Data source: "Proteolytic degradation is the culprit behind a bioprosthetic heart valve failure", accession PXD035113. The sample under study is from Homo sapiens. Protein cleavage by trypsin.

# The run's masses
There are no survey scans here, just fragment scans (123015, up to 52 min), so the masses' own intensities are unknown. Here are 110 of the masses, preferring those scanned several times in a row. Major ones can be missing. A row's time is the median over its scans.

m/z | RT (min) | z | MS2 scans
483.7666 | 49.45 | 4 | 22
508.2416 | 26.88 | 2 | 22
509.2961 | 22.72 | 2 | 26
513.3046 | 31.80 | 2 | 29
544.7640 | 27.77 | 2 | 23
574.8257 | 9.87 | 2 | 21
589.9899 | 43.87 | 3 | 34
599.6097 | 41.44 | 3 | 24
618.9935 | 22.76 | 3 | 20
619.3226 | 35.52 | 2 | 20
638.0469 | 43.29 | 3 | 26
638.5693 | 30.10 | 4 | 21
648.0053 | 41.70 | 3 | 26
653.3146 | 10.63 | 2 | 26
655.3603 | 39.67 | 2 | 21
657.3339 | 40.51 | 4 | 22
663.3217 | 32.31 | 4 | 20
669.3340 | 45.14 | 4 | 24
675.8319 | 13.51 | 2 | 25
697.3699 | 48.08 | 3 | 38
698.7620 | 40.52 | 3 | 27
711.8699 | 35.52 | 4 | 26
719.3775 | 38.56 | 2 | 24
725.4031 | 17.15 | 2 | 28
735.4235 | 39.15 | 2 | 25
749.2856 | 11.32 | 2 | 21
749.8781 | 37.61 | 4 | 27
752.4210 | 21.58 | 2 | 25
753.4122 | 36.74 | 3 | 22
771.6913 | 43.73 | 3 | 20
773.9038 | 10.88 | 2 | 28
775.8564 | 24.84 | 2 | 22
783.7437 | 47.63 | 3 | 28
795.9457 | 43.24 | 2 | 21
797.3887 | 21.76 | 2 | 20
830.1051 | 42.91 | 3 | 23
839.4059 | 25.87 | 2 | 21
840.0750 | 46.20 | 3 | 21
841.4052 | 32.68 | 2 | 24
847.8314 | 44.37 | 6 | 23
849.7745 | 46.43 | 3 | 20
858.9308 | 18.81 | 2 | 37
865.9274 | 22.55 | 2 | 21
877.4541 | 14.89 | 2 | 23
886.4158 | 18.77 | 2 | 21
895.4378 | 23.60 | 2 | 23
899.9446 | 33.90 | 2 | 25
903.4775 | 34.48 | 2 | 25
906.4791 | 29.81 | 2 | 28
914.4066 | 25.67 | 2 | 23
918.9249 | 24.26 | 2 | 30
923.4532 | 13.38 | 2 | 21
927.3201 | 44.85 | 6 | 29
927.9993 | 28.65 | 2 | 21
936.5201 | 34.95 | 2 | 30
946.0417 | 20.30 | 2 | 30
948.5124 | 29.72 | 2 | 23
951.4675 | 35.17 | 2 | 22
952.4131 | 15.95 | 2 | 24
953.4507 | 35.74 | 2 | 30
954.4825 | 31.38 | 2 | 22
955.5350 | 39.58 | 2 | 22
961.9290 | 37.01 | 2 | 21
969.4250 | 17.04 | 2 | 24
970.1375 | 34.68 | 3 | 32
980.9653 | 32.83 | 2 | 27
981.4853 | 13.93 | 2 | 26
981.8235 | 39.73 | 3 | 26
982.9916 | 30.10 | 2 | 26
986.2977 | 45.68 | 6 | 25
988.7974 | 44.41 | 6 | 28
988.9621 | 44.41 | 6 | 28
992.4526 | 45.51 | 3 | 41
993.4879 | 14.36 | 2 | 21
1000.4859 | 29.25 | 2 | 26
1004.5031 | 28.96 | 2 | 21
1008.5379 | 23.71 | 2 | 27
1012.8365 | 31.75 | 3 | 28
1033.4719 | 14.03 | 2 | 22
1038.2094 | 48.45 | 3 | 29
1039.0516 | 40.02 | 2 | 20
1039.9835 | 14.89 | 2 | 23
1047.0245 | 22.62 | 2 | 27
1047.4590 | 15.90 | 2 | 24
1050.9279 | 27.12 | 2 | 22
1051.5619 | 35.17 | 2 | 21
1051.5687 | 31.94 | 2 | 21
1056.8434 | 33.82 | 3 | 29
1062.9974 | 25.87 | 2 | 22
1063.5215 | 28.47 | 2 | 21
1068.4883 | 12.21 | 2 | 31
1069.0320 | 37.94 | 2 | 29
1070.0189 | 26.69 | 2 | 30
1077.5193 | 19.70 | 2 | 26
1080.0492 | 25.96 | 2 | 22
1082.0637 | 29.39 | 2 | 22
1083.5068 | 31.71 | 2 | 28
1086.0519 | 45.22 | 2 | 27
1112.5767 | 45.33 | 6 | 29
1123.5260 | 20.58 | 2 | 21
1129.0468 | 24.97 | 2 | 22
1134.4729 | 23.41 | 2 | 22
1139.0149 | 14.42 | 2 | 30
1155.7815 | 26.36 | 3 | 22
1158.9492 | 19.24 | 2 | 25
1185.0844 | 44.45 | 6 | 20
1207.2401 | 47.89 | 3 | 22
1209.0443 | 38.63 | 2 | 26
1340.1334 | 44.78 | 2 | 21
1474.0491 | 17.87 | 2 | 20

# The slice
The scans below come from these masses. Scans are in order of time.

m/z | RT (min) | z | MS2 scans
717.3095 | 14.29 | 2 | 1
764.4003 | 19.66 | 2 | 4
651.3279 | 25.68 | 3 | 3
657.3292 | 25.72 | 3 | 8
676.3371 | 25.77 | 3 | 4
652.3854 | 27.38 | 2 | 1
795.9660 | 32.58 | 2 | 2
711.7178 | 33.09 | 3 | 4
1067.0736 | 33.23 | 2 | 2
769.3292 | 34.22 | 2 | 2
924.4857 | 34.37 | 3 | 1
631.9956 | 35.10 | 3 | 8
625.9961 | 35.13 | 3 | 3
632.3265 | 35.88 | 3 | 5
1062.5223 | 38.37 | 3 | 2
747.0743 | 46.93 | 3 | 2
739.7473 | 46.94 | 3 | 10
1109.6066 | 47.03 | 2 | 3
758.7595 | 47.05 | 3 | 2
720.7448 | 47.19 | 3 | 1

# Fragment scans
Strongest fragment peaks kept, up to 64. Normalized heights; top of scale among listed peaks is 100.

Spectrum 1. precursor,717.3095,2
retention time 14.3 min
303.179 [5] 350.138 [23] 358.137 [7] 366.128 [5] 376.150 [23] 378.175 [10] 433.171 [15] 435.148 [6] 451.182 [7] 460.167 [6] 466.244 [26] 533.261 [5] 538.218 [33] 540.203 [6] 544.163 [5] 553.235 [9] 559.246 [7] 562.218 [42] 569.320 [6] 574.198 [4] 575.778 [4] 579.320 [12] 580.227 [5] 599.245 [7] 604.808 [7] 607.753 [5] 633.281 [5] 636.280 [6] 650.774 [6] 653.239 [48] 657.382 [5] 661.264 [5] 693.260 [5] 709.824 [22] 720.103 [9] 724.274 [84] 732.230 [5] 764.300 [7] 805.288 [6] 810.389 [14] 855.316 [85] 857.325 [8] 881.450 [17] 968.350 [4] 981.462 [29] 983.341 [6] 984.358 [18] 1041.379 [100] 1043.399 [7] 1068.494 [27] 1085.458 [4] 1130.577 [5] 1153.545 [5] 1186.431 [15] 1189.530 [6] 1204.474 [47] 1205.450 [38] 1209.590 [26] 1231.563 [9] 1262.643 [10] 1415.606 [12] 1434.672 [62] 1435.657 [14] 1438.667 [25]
Rank 1: DSYSGNC(cam)ALYQR (good)
Interpreted peaks:
303.179 [5][y2] 350.138 [23][?] 358.137 [7][?] 366.128 [5][b3] 376.150 [23][?] 378.175 [10][?] 433.171 [15][?] 435.148 [6][b4-H2O] 451.182 [7][?] 460.167 [6][?] 466.244 [26][y3] 533.261 [5][?] 538.218 [33][?] 540.203 [6][?] 544.163 [5][?] 553.235 [9][?] 559.246 [7][?] 562.218 [42][?] 569.320 [6][?] 574.198 [4][?] 575.778 [4][?] 579.320 [12][y4] 580.227 [5][?] 599.245 [7][?] 604.808 [7][?] 607.753 [5][?] 633.281 [5][?] 636.280 [6][?] 650.774 [6][?] 653.239 [48][?] 657.382 [5][?] 661.264 [5][?] 693.260 [5][?] 709.824 [22][?] 720.103 [9][?] 724.274 [84][?] 732.230 [5][?] 764.300 [7][?] 805.288 [6][?] 810.389 [14][y6] 855.316 [85][?] 857.325 [8][?] 881.450 [17][?] 968.350 [4][?] 981.462 [29][y8] 983.341 [6][?] 984.358 [18][?] 1041.379 [100][?] 1043.399 [7][?] 1068.494 [27][y9] 1085.458 [4][?] 1130.577 [5][?] 1153.545 [5][?] 1186.431 [15][?] 1189.530 [6][?] 1204.474 [47][?] 1205.450 [38][?] 1209.590 [26][?] 1231.563 [9][y10] 1262.643 [10][?] 1415.606 [12][?] 1434.672 [62][?] 1435.657 [14][?] 1438.667 [25][?]
Likely also present: ETYGEMADC(cam)C(cam)AK, charge 2, m/z 717.77; its peaks: b4 451.182, b5 580.227, y5 653.239, y6 724.274, y7 855.316, y8 984.358, y9 1041.379

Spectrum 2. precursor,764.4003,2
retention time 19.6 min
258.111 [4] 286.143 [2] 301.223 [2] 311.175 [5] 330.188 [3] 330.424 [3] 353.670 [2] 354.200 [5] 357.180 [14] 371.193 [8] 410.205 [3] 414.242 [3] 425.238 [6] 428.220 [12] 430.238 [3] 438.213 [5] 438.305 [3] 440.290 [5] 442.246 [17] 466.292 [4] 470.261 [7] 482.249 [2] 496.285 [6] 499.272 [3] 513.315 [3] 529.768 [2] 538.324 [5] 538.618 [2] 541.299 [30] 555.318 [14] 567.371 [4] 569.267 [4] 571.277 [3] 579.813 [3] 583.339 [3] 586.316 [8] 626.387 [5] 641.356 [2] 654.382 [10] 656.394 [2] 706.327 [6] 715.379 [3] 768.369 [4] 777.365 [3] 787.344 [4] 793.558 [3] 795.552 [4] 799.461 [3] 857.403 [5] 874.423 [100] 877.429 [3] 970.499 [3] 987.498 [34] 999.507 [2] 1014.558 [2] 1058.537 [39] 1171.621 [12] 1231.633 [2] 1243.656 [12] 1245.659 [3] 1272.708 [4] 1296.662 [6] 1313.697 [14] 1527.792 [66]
Rank 1: DLGALRQEPGSQTR (tentative)
Interpreted peaks:
258.111 [4][?] 286.143 [2][b3] 301.223 [2][?] 311.175 [5][?] 330.188 [3][?] 330.424 [3][?] 353.670 [2][?] 354.200 [5][?] 357.180 [14][b4] 371.193 [8][?] 410.205 [3][?] 414.242 [3][?] 425.238 [6][?] 428.220 [12][?] 430.238 [3][?] 438.213 [5][?] 438.305 [3][?] 440.290 [5][?] 442.246 [17][?] 466.292 [4][?] 470.261 [7][b5] 482.249 [2][b9-NH3++] 496.285 [6][?] 499.272 [3][?] 513.315 [3][?] 529.768 [2][y9++] 538.324 [5][?] 538.618 [2][?] 541.299 [30][?] 555.318 [14][?] 567.371 [4][?] 569.267 [4][?] 571.277 [3][?] 579.813 [3][?] 583.339 [3][?] 586.316 [8][y10++] 626.387 [5][?] 641.356 [2][?] 654.382 [10][?] 656.394 [2][?] 706.327 [6][?] 715.379 [3][?] 768.369 [4][?] 777.365 [3][?] 787.344 [4][?] 793.558 [3][?] 795.552 [4][?] 799.461 [3][?] 857.403 [5][?] 874.423 [100][?] 877.429 [3][?] 970.499 [3][?] 987.498 [34][?] 999.507 [2][?] 1014.558 [2][?] 1058.537 [39][y9] 1171.621 [12][y10] 1231.633 [2][?] 1243.656 [12][?] 1245.659 [3][?] 1272.708 [4][?] 1296.662 [6][?] 1313.697 [14][?] 1527.792 [66][precursor]

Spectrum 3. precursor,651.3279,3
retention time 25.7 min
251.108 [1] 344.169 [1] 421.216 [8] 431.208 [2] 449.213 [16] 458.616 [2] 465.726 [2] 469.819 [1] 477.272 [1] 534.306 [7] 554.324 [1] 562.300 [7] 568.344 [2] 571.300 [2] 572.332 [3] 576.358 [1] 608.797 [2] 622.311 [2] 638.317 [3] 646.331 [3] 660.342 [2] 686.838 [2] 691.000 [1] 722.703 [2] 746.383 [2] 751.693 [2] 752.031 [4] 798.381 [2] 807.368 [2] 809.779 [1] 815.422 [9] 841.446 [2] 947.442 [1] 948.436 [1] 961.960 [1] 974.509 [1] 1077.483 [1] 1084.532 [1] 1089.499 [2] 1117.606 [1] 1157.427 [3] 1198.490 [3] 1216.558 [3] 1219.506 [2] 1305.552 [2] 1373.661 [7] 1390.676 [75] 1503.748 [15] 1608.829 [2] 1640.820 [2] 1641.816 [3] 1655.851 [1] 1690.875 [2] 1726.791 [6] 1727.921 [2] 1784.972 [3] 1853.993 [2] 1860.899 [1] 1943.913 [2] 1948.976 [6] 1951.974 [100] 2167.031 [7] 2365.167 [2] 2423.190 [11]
Rank 1: (pyro)-ELSHLPSLYDYSAYRR (speculative)
Interpreted peaks:
251.108 [1][?] 344.169 [1][?] 421.216 [8][?] 431.208 [2][b4-H2O] 449.213 [16][b4] 458.616 [2][?] 465.726 [2][y7++] 469.819 [1][?] 477.272 [1][?] 534.306 [7][a5] 554.324 [1][?] 562.300 [7][b5] 568.344 [2][?] 571.300 [2][?] 572.332 [3][?] 576.358 [1][?] 608.797 [2][?] 622.311 [2][?] 638.317 [3][y10-H2O++] 646.331 [3][?] 660.342 [2][?] 686.838 [2][y11-H2O++] 691.000 [1][?] 722.703 [2][?] 746.383 [2][b7] 751.693 [2][?] 752.031 [4][?] 798.381 [2][?] 807.368 [2][?] 809.779 [1][?] 815.422 [9][y6] 841.446 [2][?] 947.442 [1][?] 948.436 [1][?] 961.960 [1][?] 974.509 [1][?] 1077.483 [1][?] 1084.532 [1][?] 1089.499 [2][?] 1117.606 [1][?] 1157.427 [3][?] 1198.490 [3][?] 1216.558 [3][?] 1219.506 [2][?] 1305.552 [2][?] 1373.661 [7][y11-NH3] 1390.676 [75][y11] 1503.748 [15][y12] 1608.829 [2][?] 1640.820 [2][y13] 1641.816 [3][y13 isotope] 1655.851 [1][?] 1690.875 [2][?] 1726.791 [6][?] 1727.921 [2][?] 1784.972 [3][?] 1853.993 [2][?] 1860.899 [1][?] 1943.913 [2][?] 1948.976 [6][?] 1951.974 [100][precursor] 2167.031 [7][?] 2365.167 [2][?] 2423.190 [11][?]

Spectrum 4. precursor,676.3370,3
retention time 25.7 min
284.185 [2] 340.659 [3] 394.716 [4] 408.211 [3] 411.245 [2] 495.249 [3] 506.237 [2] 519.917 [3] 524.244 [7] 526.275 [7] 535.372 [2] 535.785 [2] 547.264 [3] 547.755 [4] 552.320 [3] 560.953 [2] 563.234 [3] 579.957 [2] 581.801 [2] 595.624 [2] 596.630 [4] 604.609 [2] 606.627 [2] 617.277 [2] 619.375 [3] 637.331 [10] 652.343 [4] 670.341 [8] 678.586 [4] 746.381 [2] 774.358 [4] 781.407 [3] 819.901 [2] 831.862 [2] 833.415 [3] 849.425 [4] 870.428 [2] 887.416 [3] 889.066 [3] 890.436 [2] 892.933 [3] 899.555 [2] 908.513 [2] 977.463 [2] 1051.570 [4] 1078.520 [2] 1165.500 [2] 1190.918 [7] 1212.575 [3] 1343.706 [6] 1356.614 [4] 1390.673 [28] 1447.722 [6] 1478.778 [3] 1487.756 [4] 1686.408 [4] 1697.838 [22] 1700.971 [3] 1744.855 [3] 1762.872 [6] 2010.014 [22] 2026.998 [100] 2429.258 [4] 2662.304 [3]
Rank 1: ELSH(cam)LPSLYDYSAYRR (tentative)
Interpreted peaks:
284.185 [2][?] 340.659 [3][?] 394.716 [4][?] 408.211 [3][y6++] 411.245 [2][?] 495.249 [3][?] 506.237 [2][b4-H2O] 519.917 [3][?] 524.244 [7][b4] 526.275 [7][?] 535.372 [2][?] 535.785 [2][?] 547.264 [3][y8++] 547.755 [4][?] 552.320 [3][?] 560.953 [2][?] 563.234 [3][?] 579.957 [2][?] 581.801 [2][?] 595.624 [2][y14+++] 596.630 [4][?] 604.609 [2][?] 606.627 [2][?] 617.277 [2][?] 619.375 [3][?] 637.331 [10][b5] 652.343 [4][y5] 670.341 [8][precursor-H2O+++] 678.586 [4][?] 746.381 [2][?] 774.358 [4][?] 781.407 [3][?] 819.901 [2][?] 831.862 [2][?] 833.415 [3][?] 849.425 [4][y13++] 870.428 [2][?] 887.416 [3][?] 889.066 [3][?] 890.436 [2][?] 892.933 [3][y14++] 899.555 [2][?] 908.513 [2][?] 977.463 [2][?] 1051.570 [4][?] 1078.520 [2][?] 1165.500 [2][?] 1190.918 [7][?] 1212.575 [3][b10] 1343.706 [6][?] 1356.614 [4][?] 1390.673 [28][y11] 1447.722 [6][?] 1478.778 [3][?] 1487.756 [4][?] 1686.408 [4][?] 1697.838 [22][y13] 1700.971 [3][?] 1744.855 [3][?] 1762.872 [6][?] 2010.014 [22][?] 2026.998 [100][precursor] 2429.258 [4][?] 2662.304 [3][?]

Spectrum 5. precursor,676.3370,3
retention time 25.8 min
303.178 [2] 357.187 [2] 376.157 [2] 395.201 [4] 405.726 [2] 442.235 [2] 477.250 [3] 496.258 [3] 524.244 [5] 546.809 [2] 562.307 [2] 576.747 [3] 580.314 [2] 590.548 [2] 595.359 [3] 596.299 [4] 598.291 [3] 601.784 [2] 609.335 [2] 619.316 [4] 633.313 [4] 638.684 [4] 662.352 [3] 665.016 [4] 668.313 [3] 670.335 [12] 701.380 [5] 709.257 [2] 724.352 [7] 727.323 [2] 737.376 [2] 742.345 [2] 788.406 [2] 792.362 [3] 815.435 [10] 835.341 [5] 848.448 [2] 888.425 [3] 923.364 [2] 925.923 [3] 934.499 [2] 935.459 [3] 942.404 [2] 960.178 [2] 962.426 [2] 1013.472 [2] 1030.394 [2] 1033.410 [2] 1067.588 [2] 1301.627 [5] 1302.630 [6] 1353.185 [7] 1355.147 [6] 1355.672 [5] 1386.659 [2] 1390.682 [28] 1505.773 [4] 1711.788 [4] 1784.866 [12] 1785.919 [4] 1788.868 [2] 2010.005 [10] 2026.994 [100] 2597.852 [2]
Rank 1: ELSH(cam)LPSLYDYSAYRR (speculative); alternatively (cam)-ELSHLPSLYDYSAYRR (speculative)
The doubt is over which residue is modified.
Interpreted peaks (top candidate):
303.178 [2][?] 357.187 [2][?] 376.157 [2][?] 395.201 [4][?] 405.726 [2][?] 442.235 [2][?] 477.250 [3][y3-NH3] 496.258 [3][?] 524.244 [5][b4] 546.809 [2][?] 562.307 [2][?] 576.747 [3][?] 580.314 [2][?] 590.548 [2][?] 595.359 [3][?] 596.299 [4][?] 598.291 [3][?] 601.784 [2][?] 609.335 [2][?] 619.316 [4][b5-H2O] 633.313 [4][?] 638.684 [4][?] 662.352 [3][?] 665.016 [4][?] 668.313 [3][?] 670.335 [12][precursor-H2O+++] 701.380 [5][?] 709.257 [2][?] 724.352 [7][?] 727.323 [2][?] 737.376 [2][?] 742.345 [2][?] 788.406 [2][?] 792.362 [3][?] 815.435 [10][?] 835.341 [5][?] 848.448 [2][?] 888.425 [3][?] 923.364 [2][?] 925.923 [3][?] 934.499 [2][b8] 935.459 [3][?] 942.404 [2][?] 960.178 [2][?] 962.426 [2][?] 1013.472 [2][?] 1030.394 [2][?] 1033.410 [2][?] 1067.588 [2][?] 1301.627 [5][?] 1302.630 [6][?] 1353.185 [7][?] 1355.147 [6][?] 1355.672 [5][?] 1386.659 [2][?] 1390.682 [28][y11] 1505.773 [4][?] 1711.788 [4][?] 1784.866 [12][y14] 1785.919 [4][?] 1788.868 [2][?] 2010.005 [10][?] 2026.994 [100][precursor] 2597.852 [2][?]

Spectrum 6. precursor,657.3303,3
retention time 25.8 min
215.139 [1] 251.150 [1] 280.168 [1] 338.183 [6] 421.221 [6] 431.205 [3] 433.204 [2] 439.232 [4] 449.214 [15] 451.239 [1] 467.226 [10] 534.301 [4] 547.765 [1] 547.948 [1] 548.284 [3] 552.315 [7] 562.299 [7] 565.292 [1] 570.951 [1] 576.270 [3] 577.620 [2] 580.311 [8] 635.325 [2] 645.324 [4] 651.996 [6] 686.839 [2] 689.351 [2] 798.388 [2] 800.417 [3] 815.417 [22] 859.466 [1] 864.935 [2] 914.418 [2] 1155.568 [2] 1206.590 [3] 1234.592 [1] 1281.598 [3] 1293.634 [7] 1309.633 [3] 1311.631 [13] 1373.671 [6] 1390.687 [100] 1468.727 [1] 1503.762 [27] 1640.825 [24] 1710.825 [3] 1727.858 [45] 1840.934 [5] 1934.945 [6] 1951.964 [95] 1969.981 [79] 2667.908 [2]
Rank 1: ELSHLPSLYDYSAYRR (firm)
Interpreted peaks:
215.139 [1][a2] 251.150 [1][HL internal] 280.168 [1][?] 338.183 [6][LSH internal] 421.221 [6][?] 431.205 [3][?] 433.204 [2][?] 439.232 [4][a4] 449.214 [15][b4-H2O] 451.239 [1][?] 467.226 [10][b4] 534.301 [4][?] 547.765 [1][?] 547.948 [1][?] 548.284 [3][?] 552.315 [7][a5] 562.299 [7][b5-H2O] 565.292 [1][?] 570.951 [1][?] 576.270 [3][PSLYD internal] 577.620 [2][?] 580.311 [8][b5] 635.325 [2][y5-NH3] 645.324 [4][?] 651.996 [6][?] 686.839 [2][y11-H2O++] 689.351 [2][?] 798.388 [2][y6-NH3] 800.417 [3][?] 815.417 [22][y6] 859.466 [1][b8-H2O] 864.935 [2][?] 914.418 [2][?] 1155.568 [2][b10] 1206.590 [3][y9] 1234.592 [1][?] 1281.598 [3][?] 1293.634 [7][y10] 1309.633 [3][?] 1311.631 [13][?] 1373.671 [6][y11-NH3] 1390.687 [100][y11] 1468.727 [1][?] 1503.762 [27][y12] 1640.825 [24][y13] 1710.825 [3][y14-NH3] 1727.858 [45][y14] 1840.934 [5][y15] 1934.945 [6][?] 1951.964 [95][?] 1969.981 [79][precursor] 2667.908 [2][?]

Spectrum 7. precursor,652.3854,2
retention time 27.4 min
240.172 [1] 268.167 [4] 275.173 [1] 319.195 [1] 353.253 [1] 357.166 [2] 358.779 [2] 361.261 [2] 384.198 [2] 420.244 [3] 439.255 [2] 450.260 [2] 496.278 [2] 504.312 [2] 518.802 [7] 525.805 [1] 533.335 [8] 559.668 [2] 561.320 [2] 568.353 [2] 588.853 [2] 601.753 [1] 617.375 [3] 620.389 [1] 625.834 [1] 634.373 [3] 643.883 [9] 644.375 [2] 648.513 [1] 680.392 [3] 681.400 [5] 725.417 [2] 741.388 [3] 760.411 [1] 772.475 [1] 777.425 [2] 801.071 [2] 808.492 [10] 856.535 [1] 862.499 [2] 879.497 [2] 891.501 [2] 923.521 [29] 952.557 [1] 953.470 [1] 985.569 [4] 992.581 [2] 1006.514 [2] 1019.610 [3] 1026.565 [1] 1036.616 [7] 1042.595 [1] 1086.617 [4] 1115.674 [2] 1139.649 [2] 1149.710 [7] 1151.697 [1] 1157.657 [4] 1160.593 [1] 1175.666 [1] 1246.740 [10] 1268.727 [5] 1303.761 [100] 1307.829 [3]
Rank 1: GPLLN(deam)KFLTTAK (firm)
Interpreted peaks:
240.172 [1][a3] 268.167 [4][b3] 275.173 [1][?] 319.195 [1][y3] 353.253 [1][?] 357.166 [2][?] 358.779 [2][?] 361.261 [2][?] 384.198 [2][?] 420.244 [3][y4] 439.255 [2][PLLN(deam) internal] 450.260 [2][?] 496.278 [2][b5] 504.312 [2][?] 518.802 [7][y9++] 525.805 [1][?] 533.335 [8][y5] 559.668 [2][?] 561.320 [2][?] 568.353 [2][?] 588.853 [2][?] 601.753 [1][?] 617.375 [3][?] 620.389 [1][?] 625.834 [1][?] 634.373 [3][?] 643.883 [9][precursor-NH3++] 644.375 [2][?] 648.513 [1][?] 680.392 [3][y6] 681.400 [5][?] 725.417 [2][?] 741.388 [3][?] 760.411 [1][?] 772.475 [1][?] 777.425 [2][?] 801.071 [2][?] 808.492 [10][y7] 856.535 [1][?] 862.499 [2][?] 879.497 [2][?] 891.501 [2][?] 923.521 [29][y8] 952.557 [1][?] 953.470 [1][?] 985.569 [4][b9] 992.581 [2][?] 1006.514 [2][?] 1019.610 [3][?] 1026.565 [1][?] 1036.616 [7][y9] 1042.595 [1][?] 1086.617 [4][b10] 1115.674 [2][?] 1139.649 [2][b11-H2O] 1149.710 [7][y10] 1151.697 [1][?] 1157.657 [4][b11] 1160.593 [1][?] 1175.666 [1][?] 1246.740 [10][y11] 1268.727 [5][?] 1303.761 [100][precursor] 1307.829 [3][?]

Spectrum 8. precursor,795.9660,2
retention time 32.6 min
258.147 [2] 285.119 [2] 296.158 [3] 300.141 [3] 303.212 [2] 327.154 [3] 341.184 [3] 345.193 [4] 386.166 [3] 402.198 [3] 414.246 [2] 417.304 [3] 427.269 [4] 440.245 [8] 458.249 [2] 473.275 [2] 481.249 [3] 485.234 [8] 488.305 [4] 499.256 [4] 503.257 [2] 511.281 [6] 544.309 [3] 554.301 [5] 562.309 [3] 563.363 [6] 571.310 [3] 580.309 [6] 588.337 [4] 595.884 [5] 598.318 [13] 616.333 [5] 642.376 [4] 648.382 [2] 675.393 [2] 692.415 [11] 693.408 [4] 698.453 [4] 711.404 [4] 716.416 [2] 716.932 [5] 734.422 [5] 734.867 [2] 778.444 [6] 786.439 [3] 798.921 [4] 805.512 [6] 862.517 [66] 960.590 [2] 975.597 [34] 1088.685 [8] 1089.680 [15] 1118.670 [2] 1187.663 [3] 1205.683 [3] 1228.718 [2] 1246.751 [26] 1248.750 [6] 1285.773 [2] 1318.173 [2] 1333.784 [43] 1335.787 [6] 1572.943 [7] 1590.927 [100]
Rank 1: GTVSGTLIGLEFIRK (firm)
Interpreted peaks:
258.147 [2][b3] 285.119 [2][?] 296.158 [3][?] 300.141 [3][?] 303.212 [2][y2] 327.154 [3][?] 341.184 [3][?] 345.193 [4][?] 386.166 [3][?] 402.198 [3][b5] 414.246 [2][?] 417.304 [3][?] 427.269 [4][?] 440.245 [8][?] 458.249 [2][?] 473.275 [2][?] 481.249 [3][?] 485.234 [8][b6-H2O] 488.305 [4][y8++] 499.256 [4][?] 503.257 [2][?] 511.281 [6][?] 544.309 [3][?] 554.301 [5][?] 562.309 [3][?] 563.363 [6][y4] 571.310 [3][?] 580.309 [6][?] 588.337 [4][a7] 595.884 [5][?] 598.318 [13][b7-H2O] 616.333 [5][b7] 642.376 [4][?] 648.382 [2][?] 675.393 [2][y5-NH3] 692.415 [11][y5] 693.408 [4][?] 698.453 [4][?] 711.404 [4][b8-H2O] 716.416 [2][?] 716.932 [5][y13++] 734.422 [5][?] 734.867 [2][?] 778.444 [6][?] 786.439 [3][b9] 798.921 [4][?] 805.512 [6][?] 862.517 [66][y7] 960.590 [2][?] 975.597 [34][y8] 1088.685 [8][y9] 1089.680 [15][?] 1118.670 [2][?] 1187.663 [3][?] 1205.683 [3][?] 1228.718 [2][?] 1246.751 [26][y11] 1248.750 [6][?] 1285.773 [2][?] 1318.173 [2][?] 1333.784 [43][y12] 1335.787 [6][?] 1572.943 [7][?] 1590.927 [100][precursor]

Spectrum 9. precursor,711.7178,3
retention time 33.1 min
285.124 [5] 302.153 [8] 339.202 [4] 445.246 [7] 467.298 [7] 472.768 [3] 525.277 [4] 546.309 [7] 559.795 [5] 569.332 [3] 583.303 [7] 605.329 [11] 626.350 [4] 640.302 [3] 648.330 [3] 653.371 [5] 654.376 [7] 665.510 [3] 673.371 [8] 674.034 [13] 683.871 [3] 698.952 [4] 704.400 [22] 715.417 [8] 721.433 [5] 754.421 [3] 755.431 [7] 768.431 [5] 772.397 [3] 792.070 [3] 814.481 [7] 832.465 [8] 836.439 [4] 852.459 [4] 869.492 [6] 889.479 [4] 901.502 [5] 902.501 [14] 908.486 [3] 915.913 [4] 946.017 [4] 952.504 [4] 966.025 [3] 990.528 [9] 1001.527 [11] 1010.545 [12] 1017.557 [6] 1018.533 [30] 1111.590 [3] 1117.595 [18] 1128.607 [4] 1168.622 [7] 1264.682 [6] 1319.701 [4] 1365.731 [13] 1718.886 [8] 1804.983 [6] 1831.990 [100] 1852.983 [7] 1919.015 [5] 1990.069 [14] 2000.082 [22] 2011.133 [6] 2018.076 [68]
Rank 1: ALKYEVQGEVFTKPQLWP (firm)
Interpreted peaks:
285.124 [5][?] 302.153 [8][y2] 339.202 [4][PQL internal] 445.246 [7][b8++] 467.298 [7][KPQL internal] 472.768 [3][?] 525.277 [4][?] 546.309 [7][?] 559.795 [5][?] 569.332 [3][?] 583.303 [7][?] 605.329 [11][b5] 626.350 [4][?] 640.302 [3][?] 648.330 [3][?] 653.371 [5][?] 654.376 [7][?] 665.510 [3][?] 673.371 [8][?] 674.034 [13][?] 683.871 [3][?] 698.952 [4][?] 704.400 [22][b6] 715.417 [8][?] 721.433 [5][?] 754.421 [3][?] 755.431 [7][?] 768.431 [5][y6] 772.397 [3][?] 792.070 [3][?] 814.481 [7][?] 832.465 [8][b7] 836.439 [4][?] 852.459 [4][y7-NH3] 869.492 [6][y7] 889.479 [4][b8] 901.502 [5][?] 902.501 [14][?] 908.486 [3][?] 915.913 [4][?] 946.017 [4][?] 952.504 [4][?] 966.025 [3][y16-H2O++] 990.528 [9][a9] 1001.527 [11][?] 1010.545 [12][?] 1017.557 [6][?] 1018.533 [30][b9] 1111.590 [3][?] 1117.595 [18][b10] 1128.607 [4][?] 1168.622 [7][?] 1264.682 [6][b11] 1319.701 [4][?] 1365.731 [13][b12] 1718.886 [8][b15] 1804.983 [6][?] 1831.990 [100][b16] 1852.983 [7][?] 1919.015 [5][?] 1990.069 [14][?] 2000.082 [22][b17-H2O] 2011.133 [6][?] 2018.076 [68][b17]

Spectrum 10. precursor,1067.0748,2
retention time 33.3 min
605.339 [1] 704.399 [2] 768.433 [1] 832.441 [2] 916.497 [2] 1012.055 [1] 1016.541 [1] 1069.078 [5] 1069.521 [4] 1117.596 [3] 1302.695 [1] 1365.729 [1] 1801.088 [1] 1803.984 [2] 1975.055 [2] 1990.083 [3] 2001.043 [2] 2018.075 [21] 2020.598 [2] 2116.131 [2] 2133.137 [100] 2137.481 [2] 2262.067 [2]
Same neutral mass as scan 9, in a different charge state and at about the same time. Recurring here: that scan's b5, b6, b10, b12, b17 and y6.
Rank 1: ALKYEVQGEVFTKPQLWP (good)
Interpreted peaks:
605.339 [1][b5] 704.399 [2][b6] 768.433 [1][y6] 832.441 [2][b7] 916.497 [2][b16++] 1012.055 [1][?] 1016.541 [1][y8] 1069.078 [5][?] 1069.521 [4][?] 1117.596 [3][b10] 1302.695 [1][?] 1365.729 [1][b12] 1801.088 [1][?] 1803.984 [2][?] 1975.055 [2][?] 1990.083 [3][a17] 2001.043 [2][b17-NH3] 2018.075 [21][b17] 2020.598 [2][?] 2116.131 [2][?] 2133.137 [100][precursor] 2137.481 [2][?] 2262.067 [2][?]

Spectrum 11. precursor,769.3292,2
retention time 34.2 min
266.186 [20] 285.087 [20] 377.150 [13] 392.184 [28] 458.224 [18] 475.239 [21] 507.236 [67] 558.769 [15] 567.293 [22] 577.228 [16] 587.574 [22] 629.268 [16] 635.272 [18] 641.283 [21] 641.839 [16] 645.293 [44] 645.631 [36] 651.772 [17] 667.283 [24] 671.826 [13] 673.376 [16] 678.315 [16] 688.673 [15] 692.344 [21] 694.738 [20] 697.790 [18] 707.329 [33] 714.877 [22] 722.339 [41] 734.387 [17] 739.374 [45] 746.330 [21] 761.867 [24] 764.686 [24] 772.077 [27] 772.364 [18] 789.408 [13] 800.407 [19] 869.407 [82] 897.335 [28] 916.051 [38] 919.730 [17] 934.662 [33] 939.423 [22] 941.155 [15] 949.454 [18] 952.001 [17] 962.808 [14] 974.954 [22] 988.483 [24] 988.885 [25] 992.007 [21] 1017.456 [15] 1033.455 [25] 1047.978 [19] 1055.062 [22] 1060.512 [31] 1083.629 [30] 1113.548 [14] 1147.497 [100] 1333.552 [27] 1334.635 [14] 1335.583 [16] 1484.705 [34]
Rank 1: GFWDYFSQTSGDK (good)
Interpreted peaks:
266.186 [20][?] 285.087 [20][?] 377.150 [13][?] 392.184 [28][?] 458.224 [18][?] 475.239 [21][?] 507.236 [67][y5] 558.769 [15][?] 567.293 [22][?] 577.228 [16][?] 587.574 [22][?] 629.268 [16][?] 635.272 [18][?] 641.283 [21][?] 641.839 [16][?] 645.293 [44][?] 645.631 [36][?] 651.772 [17][?] 667.283 [24][y11++] 671.826 [13][?] 673.376 [16][?] 678.315 [16][?] 688.673 [15][?] 692.344 [21][?] 694.738 [20][?] 697.790 [18][?] 707.329 [33][?] 714.877 [22][?] 722.339 [41][y7] 734.387 [17][?] 739.374 [45][?] 746.330 [21][?] 761.867 [24][?] 764.686 [24][?] 772.077 [27][?] 772.364 [18][?] 789.408 [13][?] 800.407 [19][?] 869.407 [82][y8] 897.335 [28][?] 916.051 [38][?] 919.730 [17][?] 934.662 [33][?] 939.423 [22][?] 941.155 [15][?] 949.454 [18][?] 952.001 [17][?] 962.808 [14][?] 974.954 [22][?] 988.483 [24][?] 988.885 [25][?] 992.007 [21][?] 1017.456 [15][?] 1033.455 [25][?] 1047.978 [19][?] 1055.062 [22][?] 1060.512 [31][?] 1083.629 [30][?] 1113.548 [14][?] 1147.497 [100][y10] 1333.552 [27][y11] 1334.635 [14][?] 1335.583 [16][?] 1484.705 [34][?]

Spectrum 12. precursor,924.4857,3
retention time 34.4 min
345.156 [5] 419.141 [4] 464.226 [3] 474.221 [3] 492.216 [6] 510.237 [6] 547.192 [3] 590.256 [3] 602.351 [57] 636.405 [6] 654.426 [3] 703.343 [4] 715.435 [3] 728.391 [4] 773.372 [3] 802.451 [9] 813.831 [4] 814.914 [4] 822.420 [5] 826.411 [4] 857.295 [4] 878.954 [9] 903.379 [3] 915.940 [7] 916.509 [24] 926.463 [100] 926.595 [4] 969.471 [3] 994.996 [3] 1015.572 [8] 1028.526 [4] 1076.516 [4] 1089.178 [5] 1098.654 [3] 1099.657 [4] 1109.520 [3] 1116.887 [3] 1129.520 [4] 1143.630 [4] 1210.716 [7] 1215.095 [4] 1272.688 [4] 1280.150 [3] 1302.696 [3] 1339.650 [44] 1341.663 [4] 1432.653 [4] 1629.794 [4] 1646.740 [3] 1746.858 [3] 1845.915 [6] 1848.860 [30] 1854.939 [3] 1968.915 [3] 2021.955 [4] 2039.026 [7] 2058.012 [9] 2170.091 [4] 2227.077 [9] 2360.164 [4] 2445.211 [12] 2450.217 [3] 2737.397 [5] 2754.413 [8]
Rank 1: VLISLQEAKDIC(cam)EEQVNSLPGSITK (good)
Interpreted peaks:
345.156 [5][?] 419.141 [4][?] 464.226 [3][?] 474.221 [3][?] 492.216 [6][?] 510.237 [6][?] 547.192 [3][?] 590.256 [3][?] 602.351 [57][y6] 636.405 [6][b6-H2O] 654.426 [3][b6] 703.343 [4][?] 715.435 [3][y7] 728.391 [4][?] 773.372 [3][?] 802.451 [9][y8] 813.831 [4][?] 814.914 [4][b14++] 822.420 [5][?] 826.411 [4][?] 857.295 [4][?] 878.954 [9][b15++] 903.379 [3][?] 915.940 [7][?] 916.509 [24][y9] 926.463 [100][?] 926.595 [4][?] 969.471 [3][?] 994.996 [3][y18++] 1015.572 [8][y10] 1028.526 [4][?] 1076.516 [4][?] 1089.178 [5][?] 1098.654 [3][?] 1099.657 [4][?] 1109.520 [3][?] 1116.887 [3][?] 1129.520 [4][?] 1143.630 [4][y11] 1210.716 [7][b11] 1215.095 [4][y22-NH3++] 1272.688 [4][y12] 1280.150 [3][y23++] 1302.696 [3][?] 1339.650 [44][?] 1341.663 [4][?] 1432.653 [4][?] 1629.794 [4][?] 1646.740 [3][?] 1746.858 [3][?] 1845.915 [6][?] 1848.860 [30][?] 1854.939 [3][?] 1968.915 [3][?] 2021.955 [4][?] 2039.026 [7][b18-H2O] 2058.012 [9][?] 2170.091 [4][b19] 2227.077 [9][?] 2360.164 [4][?] 2445.211 [12][?] 2450.217 [3][?] 2737.397 [5][?] 2754.413 [8][?]

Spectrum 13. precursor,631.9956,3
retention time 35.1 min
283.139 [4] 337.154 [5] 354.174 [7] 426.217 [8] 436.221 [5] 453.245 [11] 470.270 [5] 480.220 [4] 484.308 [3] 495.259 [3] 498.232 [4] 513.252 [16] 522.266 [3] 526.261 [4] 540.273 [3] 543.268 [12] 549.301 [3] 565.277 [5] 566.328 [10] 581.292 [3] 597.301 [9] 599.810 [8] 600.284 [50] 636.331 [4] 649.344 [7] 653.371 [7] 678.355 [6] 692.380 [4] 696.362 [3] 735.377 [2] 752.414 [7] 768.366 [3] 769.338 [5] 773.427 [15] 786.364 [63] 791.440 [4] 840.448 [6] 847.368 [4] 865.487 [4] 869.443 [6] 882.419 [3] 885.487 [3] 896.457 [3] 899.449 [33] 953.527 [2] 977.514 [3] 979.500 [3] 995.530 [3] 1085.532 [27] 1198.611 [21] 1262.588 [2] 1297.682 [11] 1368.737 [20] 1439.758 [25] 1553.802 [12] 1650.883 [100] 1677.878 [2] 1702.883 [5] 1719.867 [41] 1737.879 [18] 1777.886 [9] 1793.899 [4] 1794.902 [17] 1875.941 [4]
Rank 1: VGSPNAAVLWLWSSHNR (firm)
Interpreted peaks:
283.139 [4][PNA internal] 337.154 [5][?] 354.174 [7][?] 426.217 [8][y3] 436.221 [5][?] 453.245 [11][PNAAV internal] 470.270 [5][?] 480.220 [4][?] 484.308 [3][?] 495.259 [3][?] 498.232 [4][?] 513.252 [16][y4] 522.266 [3][?] 526.261 [4][b6] 540.273 [3][?] 543.268 [12][y8++] 549.301 [3][?] 565.277 [5][?] 566.328 [10][PNAAVL internal] 581.292 [3][?] 597.301 [9][b7] 599.810 [8][y9++] 600.284 [50][y5] 636.331 [4][?] 649.344 [7][y10++] 653.371 [7][?] 678.355 [6][b8-H2O] 692.380 [4][?] 696.362 [3][b8] 735.377 [2][?] 752.414 [7][?] 768.366 [3][?] 769.338 [5][y6-NH3] 773.427 [15][?] 786.364 [63][y6] 791.440 [4][b9-H2O] 840.448 [6][?] 847.368 [4][?] 865.487 [4][?] 869.443 [6][y15++] 882.419 [3][y7-NH3] 885.487 [3][?] 896.457 [3][?] 899.449 [33][y7] 953.527 [2][?] 977.514 [3][b10-H2O] 979.500 [3][?] 995.530 [3][b10] 1085.532 [27][y8] 1198.611 [21][y9] 1262.588 [2][?] 1297.682 [11][y10] 1368.737 [20][?] 1439.758 [25][y12] 1553.802 [12][y13] 1650.883 [100][?] 1677.878 [2][?] 1702.883 [5][?] 1719.867 [41][b16] 1737.879 [18][y15] 1777.886 [9][y16-NH3] 1793.899 [4][?] 1794.902 [17][y16] 1875.941 [4][?]

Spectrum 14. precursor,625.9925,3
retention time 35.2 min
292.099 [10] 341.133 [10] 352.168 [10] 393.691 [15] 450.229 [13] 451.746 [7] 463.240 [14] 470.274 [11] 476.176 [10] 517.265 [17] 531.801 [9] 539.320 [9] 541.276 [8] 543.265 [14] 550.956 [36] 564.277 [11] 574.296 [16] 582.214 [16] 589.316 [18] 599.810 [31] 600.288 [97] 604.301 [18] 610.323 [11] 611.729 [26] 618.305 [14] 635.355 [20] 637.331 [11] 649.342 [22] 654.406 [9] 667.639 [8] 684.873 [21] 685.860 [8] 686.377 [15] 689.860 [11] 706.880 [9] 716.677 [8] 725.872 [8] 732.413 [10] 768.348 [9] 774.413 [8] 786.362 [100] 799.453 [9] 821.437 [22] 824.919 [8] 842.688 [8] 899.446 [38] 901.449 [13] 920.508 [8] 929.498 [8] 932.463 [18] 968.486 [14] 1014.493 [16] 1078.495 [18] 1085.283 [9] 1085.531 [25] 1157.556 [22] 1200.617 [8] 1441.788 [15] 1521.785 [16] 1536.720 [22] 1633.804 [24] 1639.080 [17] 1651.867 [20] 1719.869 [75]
Relative to scan 13, this peptide measures about 18.01 Da lighter. Recurring here: that scan's y5, y6, y7, y8, y8++, y9++ and y10++. Moved by the same mass: scan 13's y15 to 1719.869.
Rank 1: VGS(-h2o)PNAAVLWLWSSHNR (fair)
Interpreted peaks:
292.099 [10][?] 341.133 [10][?] 352.168 [10][?] 393.691 [15][y6++] 450.229 [13][y7++] 451.746 [7][?] 463.240 [14][?] 470.274 [11][AVLW internal] 476.176 [10][?] 517.265 [17][?] 531.801 [9][?] 539.320 [9][?] 541.276 [8][?] 543.265 [14][y8++] 550.956 [36][y14+++] 564.277 [11][?] 574.296 [16][?] 582.214 [16][?] 589.316 [18][?] 599.810 [31][y9++] 600.288 [97][y5] 604.301 [18][?] 610.323 [11][?] 611.729 [26][?] 618.305 [14][?] 635.355 [20][?] 637.331 [11][?] 649.342 [22][y10++] 654.406 [9][?] 667.639 [8][?] 684.873 [21][y11++] 685.860 [8][?] 686.377 [15][?] 689.860 [11][?] 706.880 [9][?] 716.677 [8][?] 725.872 [8][?] 732.413 [10][?] 768.348 [9][y6-H2O] 774.413 [8][b9-NH3] 786.362 [100][y6] 799.453 [9][?] 821.437 [22][?] 824.919 [8][?] 842.688 [8][?] 899.446 [38][y7] 901.449 [13][?] 920.508 [8][?] 929.498 [8][?] 932.463 [18][?] 968.486 [14][?] 1014.493 [16][?] 1078.495 [18][?] 1085.283 [9][?] 1085.531 [25][y8] 1157.556 [22][?] 1200.617 [8][?] 1441.788 [15][?] 1521.785 [16][?] 1536.720 [22][?] 1633.804 [24][y14-NH3] 1639.080 [17][?] 1651.867 [20][?] 1719.869 [75][y15]

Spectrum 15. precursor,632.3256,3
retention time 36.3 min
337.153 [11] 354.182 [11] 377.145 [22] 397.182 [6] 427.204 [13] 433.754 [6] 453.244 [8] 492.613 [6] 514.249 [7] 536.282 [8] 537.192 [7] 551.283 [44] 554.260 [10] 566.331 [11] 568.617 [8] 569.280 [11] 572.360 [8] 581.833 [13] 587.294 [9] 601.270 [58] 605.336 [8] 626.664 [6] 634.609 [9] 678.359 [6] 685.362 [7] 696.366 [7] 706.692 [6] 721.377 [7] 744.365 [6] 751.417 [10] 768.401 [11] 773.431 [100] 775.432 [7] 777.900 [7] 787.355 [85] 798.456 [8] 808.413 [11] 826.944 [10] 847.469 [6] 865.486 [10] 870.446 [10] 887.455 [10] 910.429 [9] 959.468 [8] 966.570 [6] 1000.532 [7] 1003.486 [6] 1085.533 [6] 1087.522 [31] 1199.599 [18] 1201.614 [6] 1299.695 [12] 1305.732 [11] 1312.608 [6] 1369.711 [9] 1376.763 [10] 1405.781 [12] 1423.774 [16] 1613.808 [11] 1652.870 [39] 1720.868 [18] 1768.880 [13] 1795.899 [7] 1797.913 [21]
Relative to scan 13, the neutral mass is about 0.99 Da heavier. The peaks in common include that scan's b8. Shifted by that mass: that scan's b16 to 1720.868, y3 to 427.204, y4 to 514.249, y5 to 601.270, y6 to 787.355.
Rank 1: VGSPNAAVLWLWSSHN(deam)R (good)
Interpreted peaks:
337.153 [11][?] 354.182 [11][PNAA internal] 377.145 [22][?] 397.182 [6][?] 427.204 [13][y3] 433.754 [6][?] 453.244 [8][?] 492.613 [6][?] 514.249 [7][y4] 536.282 [8][?] 537.192 [7][?] 551.283 [44][y14+++] 554.260 [10][?] 566.331 [11][PNAAVL internal] 568.617 [8][?] 569.280 [11][?] 572.360 [8][?] 581.833 [13][?] 587.294 [9][?] 601.270 [58][y5] 605.336 [8][?] 626.664 [6][precursor-NH3+++] 634.609 [9][?] 678.359 [6][b8-H2O] 685.362 [7][y11++] 696.366 [7][b8] 706.692 [6][?] 721.377 [7][?] 744.365 [6][?] 751.417 [10][?] 768.401 [11][?] 773.431 [100][?] 775.432 [7][?] 777.900 [7][y13++] 787.355 [85][y6] 798.456 [8][?] 808.413 [11][?] 826.944 [10][?] 847.469 [6][?] 865.486 [10][?] 870.446 [10][?] 887.455 [10][?] 910.429 [9][?] 959.468 [8][?] 966.570 [6][?] 1000.532 [7][?] 1003.486 [6][?] 1085.533 [6][?] 1087.522 [31][?] 1199.599 [18][y9] 1201.614 [6][?] 1299.695 [12][?] 1305.732 [11][?] 1312.608 [6][?] 1369.711 [9][y11] 1376.763 [10][?] 1405.781 [12][?] 1423.774 [16][?] 1613.808 [11][?] 1652.870 [39][?] 1720.868 [18][b16] 1768.880 [13][?] 1795.899 [7][y16] 1797.913 [21][?]

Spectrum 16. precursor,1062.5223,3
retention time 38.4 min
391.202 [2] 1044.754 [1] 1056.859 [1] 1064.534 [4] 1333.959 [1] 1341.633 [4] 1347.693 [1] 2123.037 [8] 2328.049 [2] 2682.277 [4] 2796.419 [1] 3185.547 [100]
Rank 1: YNILPEKEEFPFALGVQTLPQTC(cam)DEPK with a sodium ion in place of a proton (+21.982 Da); the site is not settled (tentative)
Interpreted peaks:
391.202 [2][b3] 1044.754 [1][?] 1056.859 [1][precursor-NH3+++] 1064.534 [4][?] 1333.959 [1][?] 1341.633 [4][y23++] 1347.693 [1][?] 2123.037 [8][?] 2328.049 [2][y20] 2682.277 [4][y23] 2796.419 [1][?] 3185.547 [100][precursor]

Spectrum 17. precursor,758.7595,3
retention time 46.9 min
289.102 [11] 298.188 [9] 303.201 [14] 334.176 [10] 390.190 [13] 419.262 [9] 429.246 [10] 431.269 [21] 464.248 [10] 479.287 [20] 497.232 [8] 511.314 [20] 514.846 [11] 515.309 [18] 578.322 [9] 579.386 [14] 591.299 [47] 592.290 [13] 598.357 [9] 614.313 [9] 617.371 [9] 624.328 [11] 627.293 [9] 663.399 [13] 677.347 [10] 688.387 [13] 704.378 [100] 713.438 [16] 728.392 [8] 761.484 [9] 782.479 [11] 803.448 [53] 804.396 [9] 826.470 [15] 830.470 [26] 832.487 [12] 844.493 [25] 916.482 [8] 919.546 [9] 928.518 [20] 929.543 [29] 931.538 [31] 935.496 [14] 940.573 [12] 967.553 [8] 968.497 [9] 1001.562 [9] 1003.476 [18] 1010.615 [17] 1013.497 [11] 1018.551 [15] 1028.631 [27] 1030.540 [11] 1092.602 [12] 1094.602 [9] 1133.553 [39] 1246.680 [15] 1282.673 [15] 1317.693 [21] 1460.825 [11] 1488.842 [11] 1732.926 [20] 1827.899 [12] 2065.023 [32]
Rank 1: unidentified

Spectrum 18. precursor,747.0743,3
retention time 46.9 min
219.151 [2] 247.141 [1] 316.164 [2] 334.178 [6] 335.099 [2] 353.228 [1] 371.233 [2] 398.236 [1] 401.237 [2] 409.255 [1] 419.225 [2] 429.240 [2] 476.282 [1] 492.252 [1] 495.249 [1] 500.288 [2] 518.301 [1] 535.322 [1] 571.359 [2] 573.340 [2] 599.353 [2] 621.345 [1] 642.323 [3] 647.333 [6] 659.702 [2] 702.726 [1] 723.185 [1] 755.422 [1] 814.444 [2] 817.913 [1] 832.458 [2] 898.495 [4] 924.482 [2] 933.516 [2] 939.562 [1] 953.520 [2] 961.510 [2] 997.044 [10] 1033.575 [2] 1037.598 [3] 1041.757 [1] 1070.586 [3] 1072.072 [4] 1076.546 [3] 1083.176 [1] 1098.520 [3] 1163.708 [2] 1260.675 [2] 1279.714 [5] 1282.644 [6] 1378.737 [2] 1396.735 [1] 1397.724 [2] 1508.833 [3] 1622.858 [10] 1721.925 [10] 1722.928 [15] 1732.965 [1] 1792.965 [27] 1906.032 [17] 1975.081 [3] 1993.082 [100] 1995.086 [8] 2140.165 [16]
Rank 1: VFSLAVNLIAIDSQVLC(cam)GAVK with a sodium ion in place of a proton (+21.982 Da); the site is not settled (good)
Interpreted peaks:
219.151 [2][a2] 247.141 [1][b2] 316.164 [2][b3-H2O] 334.178 [6][b3] 335.099 [2][?] 353.228 [1][?] 371.233 [2][?] 398.236 [1][?] 401.237 [2][?] 409.255 [1][?] 419.225 [2][?] 429.240 [2][?] 476.282 [1][?] 492.252 [1][?] 495.249 [1][?] 500.288 [2][b5-H2O] 518.301 [1][b5] 535.322 [1][?] 571.359 [2][?] 573.340 [2][?] 599.353 [2][b6-H2O] 621.345 [1][?] 642.323 [3][?] 647.333 [6][?] 659.702 [2][?] 702.726 [1][?] 723.185 [1][?] 755.422 [1][?] 814.444 [2][?] 817.913 [1][?] 832.458 [2][?] 898.495 [4][?] 924.482 [2][?] 933.516 [2][?] 939.562 [1][b9-H2O] 953.520 [2][y18++] 961.510 [2][y9] 997.044 [10][y19++] 1033.575 [2][?] 1037.598 [3][?] 1041.757 [1][?] 1070.586 [3][y20++] 1072.072 [4][?] 1076.546 [3][?] 1083.176 [1][?] 1098.520 [3][y10] 1163.708 [2][?] 1260.675 [2][b12-H2O] 1279.714 [5][?] 1282.644 [6][y12] 1378.737 [2][?] 1396.735 [1][?] 1397.724 [2][?] 1508.833 [3][y14] 1622.858 [10][y15] 1721.925 [10][y16] 1722.928 [15][y16 isotope] 1732.965 [1][?] 1792.965 [27][y17] 1906.032 [17][y18] 1975.081 [3][y19-H2O] 1993.082 [100][y19] 1995.086 [8][?] 2140.165 [16][y20]

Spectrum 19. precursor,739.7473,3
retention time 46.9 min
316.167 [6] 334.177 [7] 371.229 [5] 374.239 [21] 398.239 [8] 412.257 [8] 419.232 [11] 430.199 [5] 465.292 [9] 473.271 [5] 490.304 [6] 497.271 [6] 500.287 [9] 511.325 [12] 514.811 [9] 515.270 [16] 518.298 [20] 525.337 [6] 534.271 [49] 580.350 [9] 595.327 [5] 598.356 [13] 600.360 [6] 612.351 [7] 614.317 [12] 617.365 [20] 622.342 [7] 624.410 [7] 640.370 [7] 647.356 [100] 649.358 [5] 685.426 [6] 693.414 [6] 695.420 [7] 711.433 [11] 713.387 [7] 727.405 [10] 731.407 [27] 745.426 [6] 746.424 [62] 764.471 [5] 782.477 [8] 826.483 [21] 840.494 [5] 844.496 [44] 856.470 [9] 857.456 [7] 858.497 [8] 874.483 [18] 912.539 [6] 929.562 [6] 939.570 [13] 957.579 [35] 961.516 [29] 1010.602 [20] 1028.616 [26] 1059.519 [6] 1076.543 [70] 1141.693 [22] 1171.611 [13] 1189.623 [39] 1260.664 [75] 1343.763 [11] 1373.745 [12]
Against scan 18, this peptide measures about 21.98 Da lighter. Shared peaks include that scan's b3, b5 and y9. Moved by the same mass: that scan's y10 to 1076.543, y12 to 1260.664.
Rank 1: VFSLAVNLIAIDSQVLC(cam)GAVK (firm)
Interpreted peaks:
316.167 [6][b3-H2O] 334.177 [7][b3] 371.229 [5][SLAV internal] 374.239 [21][y4] 398.239 [8][LAVN internal] 412.257 [8][NLIA internal] 419.232 [11][FSLA internal] 430.199 [5][?] 465.292 [9][?] 473.271 [5][?] 490.304 [6][a5] 497.271 [6][?] 500.287 [9][b5-H2O] 511.325 [12][?] 514.811 [9][?] 515.270 [16][?] 518.298 [20][b5] 525.337 [6][?] 534.271 [49][y5] 580.350 [9][?] 595.327 [5][?] 598.356 [13][?] 600.360 [6][?] 612.351 [7][?] 614.317 [12][?] 617.365 [20][b6] 622.342 [7][?] 624.410 [7][?] 640.370 [7][?] 647.356 [100][y6] 649.358 [5][?] 685.426 [6][?] 693.414 [6][?] 695.420 [7][?] 711.433 [11][?] 713.387 [7][?] 727.405 [10][?] 731.407 [27][b7] 745.426 [6][?] 746.424 [62][y7] 764.471 [5][?] 782.477 [8][?] 826.483 [21][b8-H2O] 840.494 [5][?] 844.496 [44][b8] 856.470 [9][?] 857.456 [7][y8-NH3] 858.497 [8][?] 874.483 [18][y8] 912.539 [6][?] 929.562 [6][?] 939.570 [13][b9-H2O] 957.579 [35][b9] 961.516 [29][y9] 1010.602 [20][b10-H2O] 1028.616 [26][b10] 1059.519 [6][y10-NH3] 1076.543 [70][y10] 1141.693 [22][b11] 1171.611 [13][y11-H2O] 1189.623 [39][y11] 1260.664 [75][y12] 1343.763 [11][b13] 1373.745 [12][y13]

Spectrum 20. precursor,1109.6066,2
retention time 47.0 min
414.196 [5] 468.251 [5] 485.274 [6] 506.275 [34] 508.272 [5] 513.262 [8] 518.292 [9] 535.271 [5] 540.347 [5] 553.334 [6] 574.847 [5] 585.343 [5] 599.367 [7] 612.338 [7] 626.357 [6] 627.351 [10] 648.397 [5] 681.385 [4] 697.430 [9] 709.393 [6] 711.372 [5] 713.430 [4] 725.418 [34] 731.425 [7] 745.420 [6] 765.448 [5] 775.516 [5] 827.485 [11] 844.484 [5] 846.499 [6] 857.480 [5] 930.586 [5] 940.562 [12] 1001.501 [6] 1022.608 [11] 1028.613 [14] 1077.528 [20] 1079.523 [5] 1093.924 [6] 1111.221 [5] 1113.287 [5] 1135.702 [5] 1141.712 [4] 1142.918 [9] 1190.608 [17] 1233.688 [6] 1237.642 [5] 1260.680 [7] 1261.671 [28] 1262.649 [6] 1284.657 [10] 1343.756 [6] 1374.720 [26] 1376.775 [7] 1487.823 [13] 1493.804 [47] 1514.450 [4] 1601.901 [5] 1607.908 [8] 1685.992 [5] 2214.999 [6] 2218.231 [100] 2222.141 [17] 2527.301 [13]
Rank 1: VFSLAVNLIAIDSQ(deam)VLC(cam)GAVK (tentative)
Interpreted peaks:
414.196 [5][?] 468.251 [5][?] 485.274 [6][?] 506.275 [34][?] 508.272 [5][?] 513.262 [8][?] 518.292 [9][b5] 535.271 [5][?] 540.347 [5][?] 553.334 [6][?] 574.847 [5][?] 585.343 [5][?] 599.367 [7][b6-H2O] 612.338 [7][?] 626.357 [6][?] 627.351 [10][?] 648.397 [5][?] 681.385 [4][?] 697.430 [9][?] 709.393 [6][?] 711.372 [5][?] 713.430 [4][?] 725.418 [34][?] 731.425 [7][?] 745.420 [6][?] 765.448 [5][?] 775.516 [5][?] 827.485 [11][?] 844.484 [5][b8] 846.499 [6][?] 857.480 [5][?] 930.586 [5][?] 940.562 [12][b9-NH3] 1001.501 [6][?] 1022.608 [11][?] 1028.613 [14][b10] 1077.528 [20][y10] 1079.523 [5][?] 1093.924 [6][?] 1111.221 [5][?] 1113.287 [5][?] 1135.702 [5][?] 1141.712 [4][b11] 1142.918 [9][?] 1190.608 [17][y11] 1233.688 [6][?] 1237.642 [5][?] 1260.680 [7][?] 1261.671 [28][?] 1262.649 [6][?] 1284.657 [10][?] 1343.756 [6][b13] 1374.720 [26][y13] 1376.775 [7][?] 1487.823 [13][y14] 1493.804 [47][?] 1514.450 [4][?] 1601.901 [5][?] 1607.908 [8][?] 1685.992 [5][?] 2214.999 [6][?] 2218.231 [100][?] 2222.141 [17][?] 2527.301 [13][?]

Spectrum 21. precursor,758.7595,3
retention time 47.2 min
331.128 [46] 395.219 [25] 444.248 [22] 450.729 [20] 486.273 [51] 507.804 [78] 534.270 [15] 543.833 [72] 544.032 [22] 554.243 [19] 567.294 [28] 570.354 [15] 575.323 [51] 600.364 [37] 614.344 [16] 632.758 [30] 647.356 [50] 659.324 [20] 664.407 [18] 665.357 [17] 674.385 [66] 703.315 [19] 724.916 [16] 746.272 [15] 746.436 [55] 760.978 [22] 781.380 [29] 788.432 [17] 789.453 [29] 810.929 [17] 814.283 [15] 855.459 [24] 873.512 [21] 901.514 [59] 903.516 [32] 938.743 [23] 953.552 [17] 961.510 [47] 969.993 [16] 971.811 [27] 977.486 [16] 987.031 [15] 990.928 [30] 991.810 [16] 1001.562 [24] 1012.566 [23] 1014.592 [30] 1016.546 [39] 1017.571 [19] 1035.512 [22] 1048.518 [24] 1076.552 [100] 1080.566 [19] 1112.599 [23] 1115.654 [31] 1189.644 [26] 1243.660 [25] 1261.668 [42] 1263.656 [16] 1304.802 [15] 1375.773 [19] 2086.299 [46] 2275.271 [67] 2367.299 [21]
Relative to scan 19, this peptide measures about 57.04 Da heavier. Recurring here: scan 19's y5, y6, y7, y9, y10 and y11. Shifted by that mass: scan 19's b5 to 575.323, b7 to 788.432, b8 to 901.514.
Rank 1: (cam)-VFSLAVNLIAIDSQVLC(cam)GAVK (fair)
Interpreted peaks:
331.128 [46][DSQ internal] 395.219 [25][?] 444.248 [22][?] 450.729 [20][?] 486.273 [51][b4-H2O] 507.804 [78][?] 534.270 [15][y5] 543.833 [72][?] 544.032 [22][?] 554.243 [19][?] 567.294 [28][?] 570.354 [15][?] 575.323 [51][b5] 600.364 [37][?] 614.344 [16][?] 632.758 [30][?] 647.356 [50][y6] 659.324 [20][?] 664.407 [18][?] 665.357 [17][?] 674.385 [66][b6] 703.315 [19][?] 724.916 [16][?] 746.272 [15][?] 746.436 [55][y7] 760.978 [22][?] 781.380 [29][?] 788.432 [17][b7] 789.453 [29][?] 810.929 [17][?] 814.283 [15][?] 855.459 [24][?] 873.512 [21][?] 901.514 [59][b8] 903.516 [32][?] 938.743 [23][?] 953.552 [17][?] 961.510 [47][y9] 969.993 [16][?] 971.811 [27][?] 977.486 [16][?] 987.031 [15][?] 990.928 [30][?] 991.810 [16][?] 1001.562 [24][?] 1012.566 [23][?] 1014.592 [30][b9] 1016.546 [39][?] 1017.571 [19][?] 1035.512 [22][?] 1048.518 [24][?] 1076.552 [100][y10] 1080.566 [19][?] 1112.599 [23][?] 1115.654 [31][?] 1189.644 [26][y11] 1243.660 [25][?] 1261.668 [42][?] 1263.656 [16][?] 1304.802 [15][?] 1375.773 [19][?] 2086.299 [46][?] 2275.271 [67][?] 2367.299 [21][?]

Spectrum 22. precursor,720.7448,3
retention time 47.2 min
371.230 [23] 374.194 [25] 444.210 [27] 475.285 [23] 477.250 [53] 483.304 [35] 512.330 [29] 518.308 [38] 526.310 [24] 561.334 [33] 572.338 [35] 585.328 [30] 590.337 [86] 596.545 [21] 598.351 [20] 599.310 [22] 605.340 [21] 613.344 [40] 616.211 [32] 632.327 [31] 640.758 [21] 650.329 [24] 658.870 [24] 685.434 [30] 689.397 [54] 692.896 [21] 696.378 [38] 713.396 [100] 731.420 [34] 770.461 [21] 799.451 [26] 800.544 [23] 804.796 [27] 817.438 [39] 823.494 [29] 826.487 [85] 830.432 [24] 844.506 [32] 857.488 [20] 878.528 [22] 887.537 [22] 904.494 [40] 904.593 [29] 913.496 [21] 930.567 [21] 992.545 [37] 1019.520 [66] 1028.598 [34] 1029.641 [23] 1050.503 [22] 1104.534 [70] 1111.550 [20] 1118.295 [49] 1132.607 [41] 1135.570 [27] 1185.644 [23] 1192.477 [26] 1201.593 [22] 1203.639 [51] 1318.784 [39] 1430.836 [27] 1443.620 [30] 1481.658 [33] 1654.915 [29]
Compared with scan 19, the neutral mass is about 57.01 Da lighter. The peaks in common include scan 19's b7, b8 and b10. Moved by the same mass: that scan's y6 to 590.337, y9 to 904.494, y10 to 1019.520, y11 to 1132.607, y12 to 1203.639.
Rank 1: VFSLAVNLIAIDSQVLCGAVK (firm)
Interpreted peaks:
371.230 [23][SLAV internal] 374.194 [25][?] 444.210 [27][IDSQ internal] 475.285 [23][?] 477.250 [53][y5] 483.304 [35][?] 512.330 [29][?] 518.308 [38][?] 526.310 [24][?] 561.334 [33][?] 572.338 [35][?] 585.328 [30][?] 590.337 [86][y6] 596.545 [21][?] 598.351 [20][?] 599.310 [22][?] 605.340 [21][?] 613.344 [40][?] 616.211 [32][?] 632.327 [31][?] 640.758 [21][?] 650.329 [24][?] 658.870 [24][y13++] 685.434 [30][?] 689.397 [54][y7] 692.896 [21][?] 696.378 [38][?] 713.396 [100][b7-H2O] 731.420 [34][b7] 770.461 [21][?] 799.451 [26][?] 800.544 [23][?] 804.796 [27][?] 817.438 [39][?] 823.494 [29][?] 826.487 [85][b8-H2O] 830.432 [24][?] 844.506 [32][b8] 857.488 [20][y17++] 878.528 [22][?] 887.537 [22][?] 904.494 [40][y9] 904.593 [29][?] 913.496 [21][?] 930.567 [21][?] 992.545 [37][?] 1019.520 [66][y10] 1028.598 [34][b10] 1029.641 [23][?] 1050.503 [22][?] 1104.534 [70][?] 1111.550 [20][?] 1118.295 [49][?] 1132.607 [41][y11] 1135.570 [27][?] 1185.644 [23][y12-H2O] 1192.477 [26][?] 1201.593 [22][?] 1203.639 [51][y12] 1318.784 [39][?] 1430.836 [27][?] 1443.620 [30][?] 1481.658 [33][?] 1654.915 [29][?]

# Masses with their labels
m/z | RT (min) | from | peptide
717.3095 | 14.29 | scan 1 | DSYSGNC(cam)ALYQR
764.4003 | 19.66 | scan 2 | DLGALRQEPGSQTR (uncertain)
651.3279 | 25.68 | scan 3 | (pyro)-ELSHLPSLYDYSAYRR (only a guess)
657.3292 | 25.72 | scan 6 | ELSHLPSLYDYSAYRR
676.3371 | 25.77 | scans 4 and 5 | ELSH(cam)LPSLYDYSAYRR (only a guess)
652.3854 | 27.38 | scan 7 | GPLLN(deam)KFLTTAK
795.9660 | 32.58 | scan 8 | GTVSGTLIGLEFIRK
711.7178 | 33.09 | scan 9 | ALKYEVQGEVFTKPQLWP
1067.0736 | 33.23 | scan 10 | ALKYEVQGEVFTKPQLWP
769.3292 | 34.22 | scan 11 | GFWDYFSQTSGDK
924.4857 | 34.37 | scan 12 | VLISLQEAKDIC(cam)EEQVNSLPGSITK
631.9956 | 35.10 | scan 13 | VGSPNAAVLWLWSSHNR
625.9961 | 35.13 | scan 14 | VGS(-h2o)PNAAVLWLWSSHNR (uncertain)
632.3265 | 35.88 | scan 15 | VGSPNAAVLWLWSSHN(deam)R
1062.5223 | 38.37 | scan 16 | YNILPEKEEFPFALGVQTLPQTC(cam)DEPK, carrying a sodium ion in place of a proton (+21.982 Da) at an undetermined site (only a guess)
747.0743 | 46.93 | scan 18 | VFSLAVNLIAIDSQVLC(cam)GAVK, carrying a sodium ion in place of a proton (+21.982 Da) at an undetermined site
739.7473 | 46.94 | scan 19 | VFSLAVNLIAIDSQVLC(cam)GAVK
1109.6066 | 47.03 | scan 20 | VFSLAVNLIAIDSQ(deam)VLC(cam)GAVK (only a guess)
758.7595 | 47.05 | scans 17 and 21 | (cam)-VFSLAVNLIAIDSQVLC(cam)GAVK (uncertain)
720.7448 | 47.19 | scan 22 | VFSLAVNLIAIDSQVLCGAVK